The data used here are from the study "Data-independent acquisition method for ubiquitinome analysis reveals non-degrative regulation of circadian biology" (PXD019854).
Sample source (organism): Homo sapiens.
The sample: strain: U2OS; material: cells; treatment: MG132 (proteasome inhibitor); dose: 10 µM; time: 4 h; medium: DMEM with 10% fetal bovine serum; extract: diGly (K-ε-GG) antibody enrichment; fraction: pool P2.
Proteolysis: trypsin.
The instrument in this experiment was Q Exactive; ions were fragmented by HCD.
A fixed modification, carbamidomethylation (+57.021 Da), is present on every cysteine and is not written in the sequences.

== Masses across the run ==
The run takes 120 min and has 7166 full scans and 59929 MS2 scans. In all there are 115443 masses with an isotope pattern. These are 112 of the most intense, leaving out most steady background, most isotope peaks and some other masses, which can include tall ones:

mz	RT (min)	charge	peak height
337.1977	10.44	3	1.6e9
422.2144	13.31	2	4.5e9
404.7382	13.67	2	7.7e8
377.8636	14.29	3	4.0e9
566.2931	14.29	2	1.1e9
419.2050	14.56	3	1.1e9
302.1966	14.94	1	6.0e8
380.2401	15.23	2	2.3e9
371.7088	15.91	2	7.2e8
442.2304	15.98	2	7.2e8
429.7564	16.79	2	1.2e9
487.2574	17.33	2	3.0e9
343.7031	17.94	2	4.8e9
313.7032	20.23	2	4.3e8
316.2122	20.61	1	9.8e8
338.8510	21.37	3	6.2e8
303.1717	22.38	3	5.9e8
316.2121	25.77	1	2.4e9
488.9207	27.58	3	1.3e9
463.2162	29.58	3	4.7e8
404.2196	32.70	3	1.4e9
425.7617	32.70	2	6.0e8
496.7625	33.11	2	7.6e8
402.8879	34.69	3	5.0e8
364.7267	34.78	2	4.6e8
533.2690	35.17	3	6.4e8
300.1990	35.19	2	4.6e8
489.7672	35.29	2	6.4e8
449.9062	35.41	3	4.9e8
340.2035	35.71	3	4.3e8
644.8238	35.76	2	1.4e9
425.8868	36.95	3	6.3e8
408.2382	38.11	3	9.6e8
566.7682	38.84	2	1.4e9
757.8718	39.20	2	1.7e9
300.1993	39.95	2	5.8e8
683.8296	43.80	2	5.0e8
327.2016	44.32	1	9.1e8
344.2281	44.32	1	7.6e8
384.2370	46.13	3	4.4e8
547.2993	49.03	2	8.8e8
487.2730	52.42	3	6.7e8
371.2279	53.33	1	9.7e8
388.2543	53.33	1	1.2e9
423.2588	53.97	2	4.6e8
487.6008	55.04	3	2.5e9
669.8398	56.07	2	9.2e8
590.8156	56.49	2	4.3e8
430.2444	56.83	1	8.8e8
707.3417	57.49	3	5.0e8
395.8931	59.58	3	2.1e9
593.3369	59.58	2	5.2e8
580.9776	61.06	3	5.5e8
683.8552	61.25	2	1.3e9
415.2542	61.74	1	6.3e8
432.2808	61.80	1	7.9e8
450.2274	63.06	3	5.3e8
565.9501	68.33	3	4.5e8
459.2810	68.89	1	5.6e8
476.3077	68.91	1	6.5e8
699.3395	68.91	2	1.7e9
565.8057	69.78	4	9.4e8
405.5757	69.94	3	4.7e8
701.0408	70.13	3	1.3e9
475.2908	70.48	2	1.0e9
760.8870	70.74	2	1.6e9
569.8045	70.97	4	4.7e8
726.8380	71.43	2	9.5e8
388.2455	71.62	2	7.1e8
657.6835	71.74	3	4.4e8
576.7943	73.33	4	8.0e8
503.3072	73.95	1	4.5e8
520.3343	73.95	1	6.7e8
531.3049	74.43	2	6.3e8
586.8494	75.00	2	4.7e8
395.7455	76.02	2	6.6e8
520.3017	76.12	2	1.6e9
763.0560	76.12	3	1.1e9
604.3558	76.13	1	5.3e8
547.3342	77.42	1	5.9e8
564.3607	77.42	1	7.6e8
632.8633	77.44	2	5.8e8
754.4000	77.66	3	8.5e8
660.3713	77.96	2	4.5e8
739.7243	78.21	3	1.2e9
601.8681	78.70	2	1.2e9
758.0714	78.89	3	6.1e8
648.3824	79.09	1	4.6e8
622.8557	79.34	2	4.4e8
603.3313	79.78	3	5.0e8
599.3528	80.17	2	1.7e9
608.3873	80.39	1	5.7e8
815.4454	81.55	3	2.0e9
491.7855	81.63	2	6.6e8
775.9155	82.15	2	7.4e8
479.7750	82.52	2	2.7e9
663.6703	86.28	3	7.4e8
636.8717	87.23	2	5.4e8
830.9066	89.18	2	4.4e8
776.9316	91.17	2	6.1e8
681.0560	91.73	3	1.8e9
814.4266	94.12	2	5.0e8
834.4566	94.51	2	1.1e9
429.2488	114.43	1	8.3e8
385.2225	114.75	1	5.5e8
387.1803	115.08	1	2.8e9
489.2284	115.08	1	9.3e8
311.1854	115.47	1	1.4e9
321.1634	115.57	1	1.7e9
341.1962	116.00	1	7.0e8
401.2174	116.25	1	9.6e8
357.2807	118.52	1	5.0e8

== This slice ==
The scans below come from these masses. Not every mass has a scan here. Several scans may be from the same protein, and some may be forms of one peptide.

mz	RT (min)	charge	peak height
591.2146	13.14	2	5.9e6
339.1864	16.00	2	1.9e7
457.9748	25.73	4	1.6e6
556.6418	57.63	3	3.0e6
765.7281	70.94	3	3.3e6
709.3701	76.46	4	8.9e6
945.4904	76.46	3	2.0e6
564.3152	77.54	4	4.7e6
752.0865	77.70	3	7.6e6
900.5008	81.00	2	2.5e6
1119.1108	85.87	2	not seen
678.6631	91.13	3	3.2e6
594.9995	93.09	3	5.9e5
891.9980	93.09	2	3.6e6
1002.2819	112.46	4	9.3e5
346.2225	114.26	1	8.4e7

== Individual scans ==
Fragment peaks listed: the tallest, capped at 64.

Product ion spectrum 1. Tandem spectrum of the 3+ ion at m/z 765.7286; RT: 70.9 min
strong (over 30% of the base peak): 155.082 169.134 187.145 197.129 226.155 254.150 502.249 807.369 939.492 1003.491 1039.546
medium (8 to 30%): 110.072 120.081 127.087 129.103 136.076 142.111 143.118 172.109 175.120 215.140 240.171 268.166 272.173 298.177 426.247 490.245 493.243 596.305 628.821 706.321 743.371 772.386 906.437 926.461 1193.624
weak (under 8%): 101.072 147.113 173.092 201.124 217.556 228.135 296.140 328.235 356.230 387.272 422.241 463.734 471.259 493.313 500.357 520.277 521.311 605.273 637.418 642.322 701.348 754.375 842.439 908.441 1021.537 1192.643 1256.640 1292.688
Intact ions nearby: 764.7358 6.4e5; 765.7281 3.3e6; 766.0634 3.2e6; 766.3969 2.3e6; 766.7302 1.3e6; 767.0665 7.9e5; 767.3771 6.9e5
Rank 1: K[GG]IDTEAPGLPGVPVTTDAM[Oxidation]PR - 99%
Source protein: Uncharacterized protein C15orf39 (C15orf39, Q6ZRI6)
Interpreted peaks:
| m/z | ion |
|---|---|
| 175.120 | y1 |
| 254.150 | int. PGV |
| 268.166 | int. PGL |
| 272.173 | y2 |
| 298.177 | int. PVT |
| 328.235 | a2 |
| 356.230 | b2 |
| 422.241 | int. PGLPG |
| 426.247 | y4-64 |
| 463.734 | b8^2 |
| 471.259 | b3 |
| 490.245 | y4 |
| 493.243 | y9-18^2 |
| 502.249 | y9^2 |
| 520.277 | b9^2 |
| 521.311 | int. PGLPGV |
| 605.273 | y5 |
| 628.821 | y12^2 |
| 642.322 | y6-64 |
| 701.348 | b5 |
| 706.321 | y6 |
| 743.371 | y7-64 |
| 754.375 | b6-18 |
| 772.386 | b6 |
| 807.369 | y7 |
| 842.439 | y8-64 |
| 906.437 | y8 |
| 926.461 | b8 |
| 939.492 | y9-64 |
| 1003.491 | y9 |
| 1021.537 | b9-18 |
| 1039.546 | b9 |
| 1192.643 | y12-64 |
| 1193.624 | b11 |
| 1256.640 | y12 |
| 1292.688 | b12 |

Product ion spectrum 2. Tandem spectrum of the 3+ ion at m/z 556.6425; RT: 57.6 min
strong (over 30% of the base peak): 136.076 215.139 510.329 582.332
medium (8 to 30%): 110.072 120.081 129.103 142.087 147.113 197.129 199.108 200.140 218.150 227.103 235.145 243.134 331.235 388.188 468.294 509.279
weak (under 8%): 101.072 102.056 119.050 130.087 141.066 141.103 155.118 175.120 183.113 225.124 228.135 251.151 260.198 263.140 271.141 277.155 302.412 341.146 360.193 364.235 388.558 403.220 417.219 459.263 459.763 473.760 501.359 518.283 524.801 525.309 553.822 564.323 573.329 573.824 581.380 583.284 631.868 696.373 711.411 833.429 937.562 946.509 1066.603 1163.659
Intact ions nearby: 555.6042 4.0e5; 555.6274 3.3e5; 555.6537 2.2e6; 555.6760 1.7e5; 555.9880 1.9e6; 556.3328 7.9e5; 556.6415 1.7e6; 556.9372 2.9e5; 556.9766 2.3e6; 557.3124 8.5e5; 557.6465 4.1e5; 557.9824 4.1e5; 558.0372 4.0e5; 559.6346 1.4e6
Rank 1: ELYVPENK[GG]LHLAK - 99%
Source protein: Bifunctional 3'-phosphoadenosine 5'-phosphosulfate synthase 1 (PAPSS1, O43252)
Interpreted peaks:
| m/z | ion |
|---|---|
| 102.056 | a1 |
| 110.072 | H immonium |
| 129.103 | y1-18 |
| 130.087 | y1-17 |
| 136.076 | Y immonium |
| 147.113 | y1 |
| 197.129 | int. VP |
| 199.108 | int. PE-28 |
| 200.140 | y2-18 |
| 215.139 | a2 |
| 218.150 | y2 |
| 225.124 | b2-18 |
| 227.103 | int. PE |
| 235.145 | int. YV-28 |
| 243.134 | b2 |
| 251.151 | int. LH |
| 263.140 | int. YV |
| 277.155 | int. LY |
| 331.235 | y3 |
| 341.146 | int. PEN |
| 360.193 | int. YVP |
| 364.235 | int. LHL |
| 388.188 | b3-18 |
| 468.294 | y4 |
| 524.801 | y8-18^2 |
| 573.329 | y9-18^2 |
| 573.824 | y9-17^2 |
| 581.380 | y5 |
| 582.332 | y9^2 |
| 583.284 | int. PENK[GG] |
| 631.868 | y10^2 |
| 696.373 | int. PENK[GG]L |
| 833.429 | int. PENK[GG]LH |
| 937.562 | y7 |
| 1066.603 | y8 |
| 1163.659 | y9 |

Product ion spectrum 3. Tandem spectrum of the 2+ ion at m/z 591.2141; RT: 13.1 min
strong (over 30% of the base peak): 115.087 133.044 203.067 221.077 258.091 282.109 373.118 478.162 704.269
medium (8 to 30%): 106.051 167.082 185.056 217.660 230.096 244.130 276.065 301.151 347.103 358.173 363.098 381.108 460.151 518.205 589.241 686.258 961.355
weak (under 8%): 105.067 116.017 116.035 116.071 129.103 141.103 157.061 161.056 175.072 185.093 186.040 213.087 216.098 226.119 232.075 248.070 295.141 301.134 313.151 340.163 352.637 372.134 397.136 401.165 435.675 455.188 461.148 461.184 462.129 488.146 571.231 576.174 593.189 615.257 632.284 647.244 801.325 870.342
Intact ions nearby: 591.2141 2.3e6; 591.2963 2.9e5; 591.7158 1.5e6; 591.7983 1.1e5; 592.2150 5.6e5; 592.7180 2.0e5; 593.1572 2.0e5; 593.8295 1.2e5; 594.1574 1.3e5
Rank 1: K[GG]DCADPCDS - 99%
Source protein: Solute carrier family 52, riboflavin transporter, member 2 (SLC52A2, Q9HAB3)
Interpreted peaks:
| m/z | ion |
|---|---|
| 106.051 | y1 |
| 133.044 | C(cam) immonium |
| 185.093 | int. DP-28 |
| 203.067 | y2-18 |
| 213.087 | int. DP |
| 221.077 | y2 |
| 230.096 | int. PC-28 |
| 232.075 | int. CA |
| 248.070 | int. DC-28 |
| 258.091 | int. PC |
| 276.065 | int. DC |
| 340.163 | b2-18 |
| 347.103 | int. DCA |
| 352.637 | b5^2 |
| 358.173 | b2 |
| 363.098 | y3-18 |
| 373.118 | int. DPC |
| 381.108 | y3 |
| 401.165 | b6^2 |
| 460.151 | y4-18 |
| 462.129 | int. DCAD |
| 478.162 | y4 |
| 488.146 | int. DPCD |
| 518.205 | b3 |
| 571.231 | b4-18 |
| 589.241 | b4 |
| 593.189 | y5 |
| 686.258 | b5-18 |
| 704.269 | b5 |
| 801.325 | b6 |
| 961.355 | b7 |

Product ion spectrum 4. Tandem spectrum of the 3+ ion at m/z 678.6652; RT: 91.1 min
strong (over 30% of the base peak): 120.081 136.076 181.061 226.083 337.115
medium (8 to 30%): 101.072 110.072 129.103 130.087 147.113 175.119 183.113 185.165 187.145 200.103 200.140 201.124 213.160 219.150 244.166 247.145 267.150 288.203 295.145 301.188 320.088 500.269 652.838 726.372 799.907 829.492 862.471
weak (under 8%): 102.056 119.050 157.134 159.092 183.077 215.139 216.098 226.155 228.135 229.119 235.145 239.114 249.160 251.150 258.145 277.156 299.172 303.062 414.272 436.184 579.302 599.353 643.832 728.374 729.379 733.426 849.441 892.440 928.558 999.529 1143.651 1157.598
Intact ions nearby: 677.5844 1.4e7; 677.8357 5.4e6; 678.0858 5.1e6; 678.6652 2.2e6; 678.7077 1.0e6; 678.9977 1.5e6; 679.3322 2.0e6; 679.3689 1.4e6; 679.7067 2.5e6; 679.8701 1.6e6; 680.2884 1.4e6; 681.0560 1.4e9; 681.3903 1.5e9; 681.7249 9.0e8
Rank 1: unidentified

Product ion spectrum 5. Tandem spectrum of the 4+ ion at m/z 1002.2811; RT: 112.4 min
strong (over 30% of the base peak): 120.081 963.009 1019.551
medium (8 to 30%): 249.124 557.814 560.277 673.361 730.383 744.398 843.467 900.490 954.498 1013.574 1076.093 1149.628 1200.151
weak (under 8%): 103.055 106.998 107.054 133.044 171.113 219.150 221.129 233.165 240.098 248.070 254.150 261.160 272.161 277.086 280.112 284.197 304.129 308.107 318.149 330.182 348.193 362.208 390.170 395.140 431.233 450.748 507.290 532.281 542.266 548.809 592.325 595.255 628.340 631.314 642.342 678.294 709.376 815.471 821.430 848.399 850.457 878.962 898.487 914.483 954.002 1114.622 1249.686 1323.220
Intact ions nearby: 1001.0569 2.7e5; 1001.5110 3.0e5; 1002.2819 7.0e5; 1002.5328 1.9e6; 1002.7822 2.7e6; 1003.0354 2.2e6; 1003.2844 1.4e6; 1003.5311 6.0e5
Rank 1: LGIM[Oxidation]ELAVGLTSCFVTFLLPAGWILSHLETYRRPE - 99%
Source protein: Cytochrome c oxidase subunit 8A, mitochondrial (COX8A, P10176)
Interpreted peaks:
| m/z | ion |
|---|---|
| 120.081 | F immonium |
| 133.044 | C(cam) immonium |
| 171.113 | b2 |
| 221.129 | int. TF-28 |
| 233.165 | int. FL-28 |
| 248.070 | int. SC |
| 249.124 | int. TF |
| 254.150 | int. GLT-18 |
| 261.160 | int. FL |
| 272.161 | int. GLT |
| 277.086 | int. M[Oxidation]E |
| 280.112 | int. CF-28 |
| 284.197 | b3 |
| 308.107 | int. CF |
| 318.149 | int. GIM[Oxidation] |
| 330.182 | int. FVT-18 |
| 348.193 | int. FVT |
| 362.208 | int. TFL |
| 390.170 | int. IM[Oxidation]E |
| 395.140 | int. SCF |
| 431.233 | b4 |
| 532.281 | y8^2 |
| 542.266 | b5-18 |
| 560.277 | b5 |
| 642.342 | y16^3 |
| 673.361 | b6 |
| 744.398 | b7 |
| 815.471 | a8 |
| 821.430 | y6 |
| 843.467 | b8 |
| 850.457 | y13^2 |
| 878.962 | y14^2 |
| 900.490 | b9 |
| 914.483 | y15^2 |
| 954.002 | y16-18^2 |
| 954.498 | y16-17^2 |
| 963.009 | y16^2 |
| 1013.574 | b10 |
| 1019.551 | y17^2 |
| 1076.093 | y18^2 |
| 1114.622 | b11 |
| 1149.628 | y19^2 |
| 1200.151 | y20^2 |
| 1249.686 | y21^2 |
| 1323.220 | y22^2 |

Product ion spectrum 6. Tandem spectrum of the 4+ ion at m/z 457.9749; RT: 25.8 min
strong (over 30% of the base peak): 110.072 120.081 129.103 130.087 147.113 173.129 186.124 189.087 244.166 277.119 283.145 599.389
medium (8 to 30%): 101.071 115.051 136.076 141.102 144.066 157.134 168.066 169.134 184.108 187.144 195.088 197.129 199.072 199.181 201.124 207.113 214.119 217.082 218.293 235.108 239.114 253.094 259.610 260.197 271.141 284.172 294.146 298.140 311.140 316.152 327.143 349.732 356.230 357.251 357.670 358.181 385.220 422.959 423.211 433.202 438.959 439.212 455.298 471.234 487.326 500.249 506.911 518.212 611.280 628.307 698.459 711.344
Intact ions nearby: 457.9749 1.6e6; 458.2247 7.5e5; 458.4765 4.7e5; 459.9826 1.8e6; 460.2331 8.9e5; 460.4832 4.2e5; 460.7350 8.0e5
Rank 1: NPVHN[Deamidated]GHALLM[Oxidation]QDTHK - 75%; N[Deamidated]PVHNGHALLM[Oxidation]QDTHK - 15%
Too few site-determining ions to place the modification firmly.
Source protein: Bifunctional 3'-phosphoadenosine 5'-phosphosulfate synthase 1 (PAPSS1, O43252)
Interpreted peaks (best match):
| m/z | ion |
|---|---|
| 101.071 | Q immonium |
| 110.072 | H immonium |
| 129.103 | y1-18 |
| 130.087 | y1-17 |
| 147.113 | y1 |
| 184.108 | a2 |
| 284.172 | y2 |
| 294.146 | b3-17 |
| 385.220 | y3 |
| 471.234 | b9^2 |
| 500.249 | y4 |
| 506.911 | y13^3 |
| 611.280 | y5-17 |
| 628.307 | y5 |
| 711.344 | y6-64 |

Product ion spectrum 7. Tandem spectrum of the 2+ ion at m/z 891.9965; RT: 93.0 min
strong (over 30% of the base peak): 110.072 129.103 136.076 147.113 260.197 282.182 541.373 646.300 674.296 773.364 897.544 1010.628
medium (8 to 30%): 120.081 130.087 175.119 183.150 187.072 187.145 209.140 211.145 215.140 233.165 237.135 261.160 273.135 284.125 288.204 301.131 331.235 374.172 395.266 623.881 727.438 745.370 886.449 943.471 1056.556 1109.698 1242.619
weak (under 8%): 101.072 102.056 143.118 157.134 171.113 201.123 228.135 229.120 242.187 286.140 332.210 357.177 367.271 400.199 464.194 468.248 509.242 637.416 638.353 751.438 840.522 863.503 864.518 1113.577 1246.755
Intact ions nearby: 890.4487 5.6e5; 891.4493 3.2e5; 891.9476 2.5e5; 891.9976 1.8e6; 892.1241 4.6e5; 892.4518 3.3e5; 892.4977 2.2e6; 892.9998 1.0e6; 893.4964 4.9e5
Rank 1: [Gln->pyro-Glu]-QVYYHVLGLGEPLALK - 99%
Source protein: Nurim (NRM, Q8IXM6)
Interpreted peaks:
| m/z | ion |
|---|---|
| 101.072 | Q immonium |
| 102.056 | E immonium |
| 110.072 | H immonium |
| 129.103 | y1-18 |
| 130.087 | y1-17 |
| 136.076 | Y immonium |
| 143.118 | int. LG-28 |
| 147.113 | y1 |
| 171.113 | int. LG |
| 183.150 | int. PL-28 |
| 187.072 | int. GE |
| 209.140 | int. HV-28 |
| 211.145 | int. PL |
| 228.135 | int. GLG |
| 237.135 | int. HV |
| 242.187 | y2-18 |
| 260.197 | y2 |
| 273.135 | int. YH-28 |
| 282.182 | int. PLA |
| 284.125 | int. GEP |
| 301.131 | int. YH |
| 331.235 | y3 |
| 357.177 | int. GLGE |
| 374.172 | b3 |
| 395.266 | int. PLAL |
| 400.199 | int. YHV |
| 464.194 | int. YYH |
| 541.373 | y5 |
| 623.881 | y12^2 |
| 646.300 | a5 |
| 674.296 | b5 |
| 727.438 | y7 |
| 745.370 | a6 |
| 773.364 | b6 |
| 840.522 | y8 |
| 886.449 | b7 |
| 897.544 | y9 |
| 943.471 | b8 |
| 1010.628 | y10 |
| 1056.556 | b9 |
| 1109.698 | y11 |
| 1113.577 | b10 |
| 1242.619 | b11 |
| 1246.755 | y12 |

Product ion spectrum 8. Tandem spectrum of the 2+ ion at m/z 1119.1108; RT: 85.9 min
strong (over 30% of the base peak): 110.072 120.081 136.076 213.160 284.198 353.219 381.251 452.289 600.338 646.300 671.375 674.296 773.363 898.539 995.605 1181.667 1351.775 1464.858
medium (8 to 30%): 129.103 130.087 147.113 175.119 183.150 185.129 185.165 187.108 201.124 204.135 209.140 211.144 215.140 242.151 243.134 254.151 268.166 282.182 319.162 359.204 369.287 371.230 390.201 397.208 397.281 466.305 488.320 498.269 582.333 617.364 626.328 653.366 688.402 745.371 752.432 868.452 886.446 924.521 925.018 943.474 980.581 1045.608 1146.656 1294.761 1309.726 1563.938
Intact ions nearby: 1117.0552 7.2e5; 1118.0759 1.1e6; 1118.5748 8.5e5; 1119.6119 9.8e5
Compared with scan 7, the neutral mass is about 454.23 Da heavier. Shared peaks include that scan's b5, b6, b7 and b8. Shifted by that mass: scan 7's y5 to 995.605 (y8 here), y7 to 1181.667 (y10 here), y8 to 1294.761 (y11 here), y9 to 1351.775 (y12 here), y10 to 1464.858 (y13 here).
Rank 1: [Gln->pyro-Glu]-QVYYHVLGLGEPLALK[GG]SPR - 99%
Source protein: Nurim (NRM, Q8IXM6)
Interpreted peaks:
| m/z | ion |
|---|---|
| 110.072 | H immonium |
| 136.076 | Y immonium |
| 175.119 | y1 |
| 282.182 | int. PLA |
| 284.198 | int. LGL |
| 359.204 | y3 |
| 397.208 | int. LGEP |
| 582.333 | y10-18^2 |
| 646.300 | a5 |
| 674.296 | b5 |
| 745.371 | a6 |
| 773.363 | b6 |
| 886.446 | b7 |
| 898.539 | y7 |
| 943.474 | b8 |
| 995.605 | y8 |
| 1181.667 | y10 |
| 1294.761 | y11 |
| 1351.775 | y12 |
| 1464.858 | y13 |
| 1563.938 | y14 |

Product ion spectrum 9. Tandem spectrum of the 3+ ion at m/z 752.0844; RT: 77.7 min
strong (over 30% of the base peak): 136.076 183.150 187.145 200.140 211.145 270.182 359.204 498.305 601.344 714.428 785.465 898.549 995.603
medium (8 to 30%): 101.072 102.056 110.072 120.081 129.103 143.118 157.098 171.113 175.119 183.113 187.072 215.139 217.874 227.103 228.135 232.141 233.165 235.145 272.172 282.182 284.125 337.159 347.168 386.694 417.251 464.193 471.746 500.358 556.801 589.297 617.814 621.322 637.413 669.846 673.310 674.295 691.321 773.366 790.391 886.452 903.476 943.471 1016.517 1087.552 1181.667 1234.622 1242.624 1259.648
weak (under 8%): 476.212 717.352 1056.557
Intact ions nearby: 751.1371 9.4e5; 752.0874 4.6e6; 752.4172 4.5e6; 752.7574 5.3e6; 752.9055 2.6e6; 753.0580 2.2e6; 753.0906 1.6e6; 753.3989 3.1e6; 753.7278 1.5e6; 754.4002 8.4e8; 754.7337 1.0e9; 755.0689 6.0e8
Relative to scan 8, the neutral mass is about 17.02 Da heavier. The peaks in common include scan 8's y1, y3, y7, y8 and y10. Shifted by that mass: that scan's b5 to 691.321, b6 to 790.391, b7 to 903.476.
Rank 1: QVYYHVLGLGEPLALK[GG]SPR - 99%
Source protein: Nurim (NRM, Q8IXM6)
Interpreted peaks:
| m/z | ion |
|---|---|
| 101.072 | a1 |
| 102.056 | E immonium |
| 110.072 | H immonium |
| 136.076 | Y immonium |
| 143.118 | int. LG-28 |
| 171.113 | int. LG |
| 175.119 | y1 |
| 183.150 | int. PL-28 |
| 187.072 | int. GE |
| 200.140 | a2 |
| 211.145 | int. PL |
| 227.103 | int. EP |
| 228.135 | b2 |
| 270.182 | int. VLG |
| 272.172 | y2 |
| 282.182 | int. PLA |
| 284.125 | int. GEP |
| 337.159 | b5-18^2 |
| 359.204 | y3 |
| 386.694 | b6-18^2 |
| 464.193 | int. YYH |
| 471.746 | b8-18^2 |
| 498.305 | y8^2 |
| 556.801 | b10-18^2 |
| 601.344 | y4 |
| 621.322 | b11-18^2 |
| 669.846 | b12-18^2 |
| 673.310 | b5-18 |
| 674.295 | b5-17 |
| 691.321 | b5 |
| 714.428 | y5 |
| 773.366 | b6-17 |
| 785.465 | y6 |
| 790.391 | b6 |
| 886.452 | b7-17 |
| 898.549 | y7 |
| 903.476 | b7 |
| 943.471 | b8-17 |
| 995.603 | y8 |
| 1056.557 | b9-17 |
| 1181.667 | y10 |
| 1242.624 | b11-17 |
| 1259.648 | b11 |

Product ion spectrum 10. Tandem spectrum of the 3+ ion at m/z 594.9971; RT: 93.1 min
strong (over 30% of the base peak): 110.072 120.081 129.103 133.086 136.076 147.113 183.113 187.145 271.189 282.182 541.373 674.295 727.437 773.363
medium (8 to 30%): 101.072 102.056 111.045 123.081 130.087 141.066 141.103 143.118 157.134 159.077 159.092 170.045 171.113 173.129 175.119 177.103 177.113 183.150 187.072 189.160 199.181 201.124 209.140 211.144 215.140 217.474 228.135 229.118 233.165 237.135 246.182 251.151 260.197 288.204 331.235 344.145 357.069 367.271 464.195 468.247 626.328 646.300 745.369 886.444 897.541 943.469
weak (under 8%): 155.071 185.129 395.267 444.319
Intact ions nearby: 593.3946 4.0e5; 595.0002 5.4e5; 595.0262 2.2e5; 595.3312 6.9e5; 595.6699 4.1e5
The same neutral mass as scan 7, in a different charge state and at about the same time. Recurring here: scan 7's b7, b8, y1, y2, y3, y5, y7 and y9.
Rank 1: [Gln->pyro-Glu]-QVYYHVLGLGEPLALK - 99%
Source protein: Nurim (NRM, Q8IXM6)
Interpreted peaks:
| m/z | ion |
|---|---|
| 101.072 | Q immonium |
| 102.056 | E immonium |
| 110.072 | H immonium |
| 129.103 | y1-18 |
| 130.087 | y1-17 |
| 136.076 | Y immonium |
| 143.118 | int. LG-28 |
| 147.113 | y1 |
| 157.134 | int. LA-28 |
| 159.077 | int. GE-28 |
| 171.113 | int. LG |
| 183.113 | a2 |
| 183.150 | int. PL-28 |
| 185.129 | int. LA |
| 187.072 | int. GE |
| 209.140 | int. HV-28 |
| 211.144 | int. PL |
| 228.135 | int. GLG |
| 237.135 | int. HV |
| 260.197 | y2 |
| 271.189 | y5^2 |
| 282.182 | int. PLA |
| 331.235 | y3 |
| 395.267 | int. PLAL |
| 444.319 | y4 |
| 464.195 | int. YYH |
| 541.373 | y5 |
| 646.300 | a5 |
| 674.295 | b5 |
| 727.437 | y7 |
| 745.369 | a6 |
| 773.363 | b6 |
| 886.444 | b7 |
| 897.541 | y9 |
| 943.469 | b8 |

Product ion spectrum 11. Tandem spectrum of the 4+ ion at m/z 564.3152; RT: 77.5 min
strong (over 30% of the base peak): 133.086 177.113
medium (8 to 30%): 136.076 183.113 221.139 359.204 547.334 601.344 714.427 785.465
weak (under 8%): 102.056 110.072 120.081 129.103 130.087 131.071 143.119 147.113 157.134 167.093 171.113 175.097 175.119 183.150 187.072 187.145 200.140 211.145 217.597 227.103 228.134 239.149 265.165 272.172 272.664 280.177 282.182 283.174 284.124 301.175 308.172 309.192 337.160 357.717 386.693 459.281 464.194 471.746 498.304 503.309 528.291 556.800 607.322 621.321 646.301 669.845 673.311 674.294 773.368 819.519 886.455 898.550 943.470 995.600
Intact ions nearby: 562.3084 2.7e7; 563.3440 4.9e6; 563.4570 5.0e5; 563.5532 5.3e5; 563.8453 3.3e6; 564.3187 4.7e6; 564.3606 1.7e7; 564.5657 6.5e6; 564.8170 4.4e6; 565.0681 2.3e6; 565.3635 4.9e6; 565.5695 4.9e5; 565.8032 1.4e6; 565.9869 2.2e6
Same neutral mass as scan 9, in a different charge state and at about the same time. The peaks in common include that scan's y2, y3, y4, y5, y6, y7, y8 and y8^2.
Rank 1: QVYYHVLGLGEPLALK[GG]SPR - 99%
Source protein: Nurim (NRM, Q8IXM6)
Interpreted peaks:
| m/z | ion |
|---|---|
| 102.056 | E immonium |
| 110.072 | H immonium |
| 136.076 | Y immonium |
| 175.119 | y1 |
| 200.140 | a2 |
| 228.134 | b2 |
| 272.172 | y2 |
| 282.182 | int. PLA |
| 284.124 | int. GEP |
| 301.175 | y4^2 |
| 337.160 | b5-18^2 |
| 357.717 | y5^2 |
| 359.204 | y3 |
| 386.693 | b6-18^2 |
| 464.194 | int. YYH |
| 471.746 | b8-18^2 |
| 498.304 | y8^2 |
| 528.291 | b9-18^2 |
| 556.800 | b10-18^2 |
| 601.344 | y4 |
| 621.321 | b11-18^2 |
| 669.845 | b12-18^2 |
| 673.311 | b5-18 |
| 674.294 | b5-17 |
| 714.427 | y5 |
| 773.368 | b6-17 |
| 785.465 | y6 |
| 886.455 | b7-17 |
| 898.550 | y7 |
| 943.470 | b8-17 |
| 995.600 | y8 |

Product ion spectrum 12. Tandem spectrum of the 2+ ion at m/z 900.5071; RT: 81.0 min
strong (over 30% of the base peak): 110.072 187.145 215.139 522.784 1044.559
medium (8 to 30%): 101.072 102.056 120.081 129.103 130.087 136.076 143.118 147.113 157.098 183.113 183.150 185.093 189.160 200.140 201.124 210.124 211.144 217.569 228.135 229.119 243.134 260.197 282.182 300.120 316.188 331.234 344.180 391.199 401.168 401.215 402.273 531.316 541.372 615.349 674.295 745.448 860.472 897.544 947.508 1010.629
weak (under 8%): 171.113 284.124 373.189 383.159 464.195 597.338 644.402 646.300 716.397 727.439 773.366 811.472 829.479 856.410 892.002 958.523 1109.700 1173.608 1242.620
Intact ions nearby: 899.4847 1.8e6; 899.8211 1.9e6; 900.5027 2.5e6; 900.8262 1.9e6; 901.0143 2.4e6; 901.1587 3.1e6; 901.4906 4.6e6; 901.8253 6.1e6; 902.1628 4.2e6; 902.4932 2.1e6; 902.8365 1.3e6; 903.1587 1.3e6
Against scan 7, the neutral mass is about 17.02 Da heavier. Shared peaks include scan 7's y1, y2, y3, y5, y7, y9, y10 and y11. Moved by the same mass: that scan's b3 to 391.199.
Rank 1: QVYYHVLGLGEPLALK - 99%
Source protein: Nurim (NRM, Q8IXM6)
Interpreted peaks:
| m/z | ion |
|---|---|
| 101.072 | a1 |
| 102.056 | E immonium |
| 110.072 | H immonium |
| 129.103 | y1-18 |
| 130.087 | y1-17 |
| 136.076 | Y immonium |
| 147.113 | y1 |
| 200.140 | a2 |
| 210.124 | b2-18 |
| 228.135 | b2 |
| 260.197 | y2 |
| 282.182 | int. PLA |
| 284.124 | int. GEP |
| 331.234 | y3 |
| 373.189 | b3-18 |
| 391.199 | b3 |
| 464.195 | int. YYH |
| 541.372 | y5 |
| 674.295 | b5-17 |
| 727.439 | y7 |
| 773.366 | b6-17 |
| 892.002 | prec-17^2 |
| 897.544 | y9 |
| 1010.629 | y10 |
| 1109.700 | y11 |
| 1242.620 | b11-17 |

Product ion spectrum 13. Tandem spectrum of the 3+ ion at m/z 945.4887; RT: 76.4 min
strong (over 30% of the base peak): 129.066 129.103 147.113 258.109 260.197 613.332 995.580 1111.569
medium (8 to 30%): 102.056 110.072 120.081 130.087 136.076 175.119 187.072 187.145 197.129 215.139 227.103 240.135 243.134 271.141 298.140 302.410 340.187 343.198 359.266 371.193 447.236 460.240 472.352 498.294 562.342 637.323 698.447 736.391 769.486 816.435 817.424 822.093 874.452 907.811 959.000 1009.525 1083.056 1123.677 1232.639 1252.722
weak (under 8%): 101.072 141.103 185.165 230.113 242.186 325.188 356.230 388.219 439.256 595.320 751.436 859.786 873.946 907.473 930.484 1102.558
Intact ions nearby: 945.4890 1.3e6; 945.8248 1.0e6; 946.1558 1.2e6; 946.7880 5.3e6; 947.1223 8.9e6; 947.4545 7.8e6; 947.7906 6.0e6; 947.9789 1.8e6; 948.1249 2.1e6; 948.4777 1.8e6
Rank 1: AGEIK[GG]GFTGIDSEYEKPEAPELVLK - 99%
Source protein: Bifunctional 3'-phosphoadenosine 5'-phosphosulfate synthase 1 (PAPSS1, O43252)
Interpreted peaks:
| m/z | ion |
|---|---|
| 101.072 | a2 |
| 102.056 | E immonium |
| 120.081 | F immonium |
| 129.066 | b2 |
| 129.103 | y1-18 |
| 130.087 | y1-17 |
| 136.076 | Y immonium |
| 147.113 | y1 |
| 187.072 | int. GE |
| 215.139 | int. EI-28 |
| 227.103 | int. PE |
| 230.113 | a3 |
| 242.186 | y2-18 |
| 243.134 | int. EI |
| 258.109 | b3 |
| 260.197 | y2 |
| 298.140 | int. PEA |
| 340.187 | int. PEL |
| 343.198 | a4 |
| 356.230 | int. IK[GG] |
| 359.266 | y3 |
| 371.193 | b4 |
| 439.256 | int. PELV |
| 447.236 | int. K[GG]GF |
| 472.352 | y4 |
| 498.294 | y9^2 |
| 562.342 | y10^2 |
| 595.320 | b5-18 |
| 613.332 | b5 |
| 637.323 | int. PEAPEL |
| 698.447 | y6 |
| 769.486 | y7 |
| 816.435 | y14^2 |
| 817.424 | b7 |
| 859.786 | y22^3 |
| 873.946 | y15^2 |
| 874.452 | y15^2 M+1 |
| 930.484 | y16^2 |
| 959.000 | y17^2 |
| 995.580 | y9 |
| 1009.525 | y18^2 |
| 1083.056 | y19^2 |
| 1102.558 | y20-18^2 |
| 1111.569 | y20^2 |
| 1123.677 | y10 |
| 1232.639 | y21^2 |
| 1252.722 | y11 |

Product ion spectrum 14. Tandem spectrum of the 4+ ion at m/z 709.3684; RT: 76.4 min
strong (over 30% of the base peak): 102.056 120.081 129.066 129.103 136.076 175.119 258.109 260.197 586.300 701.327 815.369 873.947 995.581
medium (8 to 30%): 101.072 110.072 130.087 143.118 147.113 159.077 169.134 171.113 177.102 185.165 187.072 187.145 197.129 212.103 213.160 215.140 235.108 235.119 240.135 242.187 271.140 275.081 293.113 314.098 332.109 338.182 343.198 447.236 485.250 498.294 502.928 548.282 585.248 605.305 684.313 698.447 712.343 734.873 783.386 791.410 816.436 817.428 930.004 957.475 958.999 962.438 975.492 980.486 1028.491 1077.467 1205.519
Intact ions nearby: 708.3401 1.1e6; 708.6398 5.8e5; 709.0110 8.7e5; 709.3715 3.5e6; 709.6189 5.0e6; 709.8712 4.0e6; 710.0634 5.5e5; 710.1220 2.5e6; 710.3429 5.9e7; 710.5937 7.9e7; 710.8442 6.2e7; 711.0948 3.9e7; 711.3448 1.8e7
Same neutral mass as scan 13, in a different charge state and at about the same time. Recurring here: scan 13's y1, y2, y6, y9, y9^2, y14^2, y15^2 and y17^2.
Rank 1: AGEIK[GG]GFTGIDSEYEKPEAPELVLK - 90%
Source protein: Bifunctional 3'-phosphoadenosine 5'-phosphosulfate synthase 1 (PAPSS1, O43252)
Interpreted peaks:
| m/z | ion |
|---|---|
| 101.072 | a2 |
| 102.056 | E immonium |
| 120.081 | F immonium |
| 129.066 | b2 |
| 129.103 | y1-18 |
| 130.087 | y1-17 |
| 136.076 | Y immonium |
| 147.113 | y1 |
| 242.187 | y2-18 |
| 258.109 | b3 |
| 260.197 | y2 |
| 314.098 | int. DSE-18 |
| 332.109 | int. DSE |
| 447.236 | int. K[GG]GF |
| 498.294 | y9^2 |
| 548.282 | int. K[GG]GFT |
| 698.447 | y6 |
| 816.436 | y14^2 |
| 817.428 | b7 |
| 873.947 | y15^2 |
| 957.475 | b9-18 |
| 958.999 | y17^2 |
| 975.492 | b9 |
| 995.581 | y9 |

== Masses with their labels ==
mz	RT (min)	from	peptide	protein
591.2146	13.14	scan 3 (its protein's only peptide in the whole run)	K[GG]DCADPCDS	SLC52A2 (rests on one peptide)
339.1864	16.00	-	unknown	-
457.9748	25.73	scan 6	NPVHN[Deamidated]GHALLM[Oxidation]QDTHK (site uncertain)	PAPSS1
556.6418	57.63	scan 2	ELYVPENK[GG]LHLAK	PAPSS1
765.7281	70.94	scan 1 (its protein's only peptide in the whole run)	K[GG]IDTEAPGLPGVPVTTDAM[Oxidation]PR	C15orf39 (rests on one peptide)
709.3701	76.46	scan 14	AGEIK[GG]GFTGIDSEYEKPEAPELVLK	PAPSS1
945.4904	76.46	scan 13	AGEIK[GG]GFTGIDSEYEKPEAPELVLK	PAPSS1
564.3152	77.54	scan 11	QVYYHVLGLGEPLALK[GG]SPR	NRM
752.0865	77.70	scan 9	QVYYHVLGLGEPLALK[GG]SPR	NRM
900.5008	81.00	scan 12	QVYYHVLGLGEPLALK	NRM
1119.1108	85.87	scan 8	[Gln->pyro-Glu]-QVYYHVLGLGEPLALK[GG]SPR	NRM
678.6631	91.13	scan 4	unknown	-
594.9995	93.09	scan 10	[Gln->pyro-Glu]-QVYYHVLGLGEPLALK	NRM
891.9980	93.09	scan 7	[Gln->pyro-Glu]-QVYYHVLGLGEPLALK	NRM
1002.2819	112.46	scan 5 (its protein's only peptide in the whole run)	LGIM[Oxidation]ELAVGLTSCFVTFLLPAGWILSHLETYRRPE	COX8A (rests on one peptide)
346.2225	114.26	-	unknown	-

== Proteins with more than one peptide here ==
- Scans 2, 6, 13 and 14: 3 peptides of Bifunctional 3'-phosphoadenosine 5'-phosphosulfate synthase 1 (PAPSS1, O43252). These scans cover residues 179-203, 236-248 and 422-437 of its 624 residues.
- Scans 7, 8, 9, 10, 11 and 12: 2 peptides of Nurim (NRM, Q8IXM6). These scans cover residues 169-187 of its 262 residues.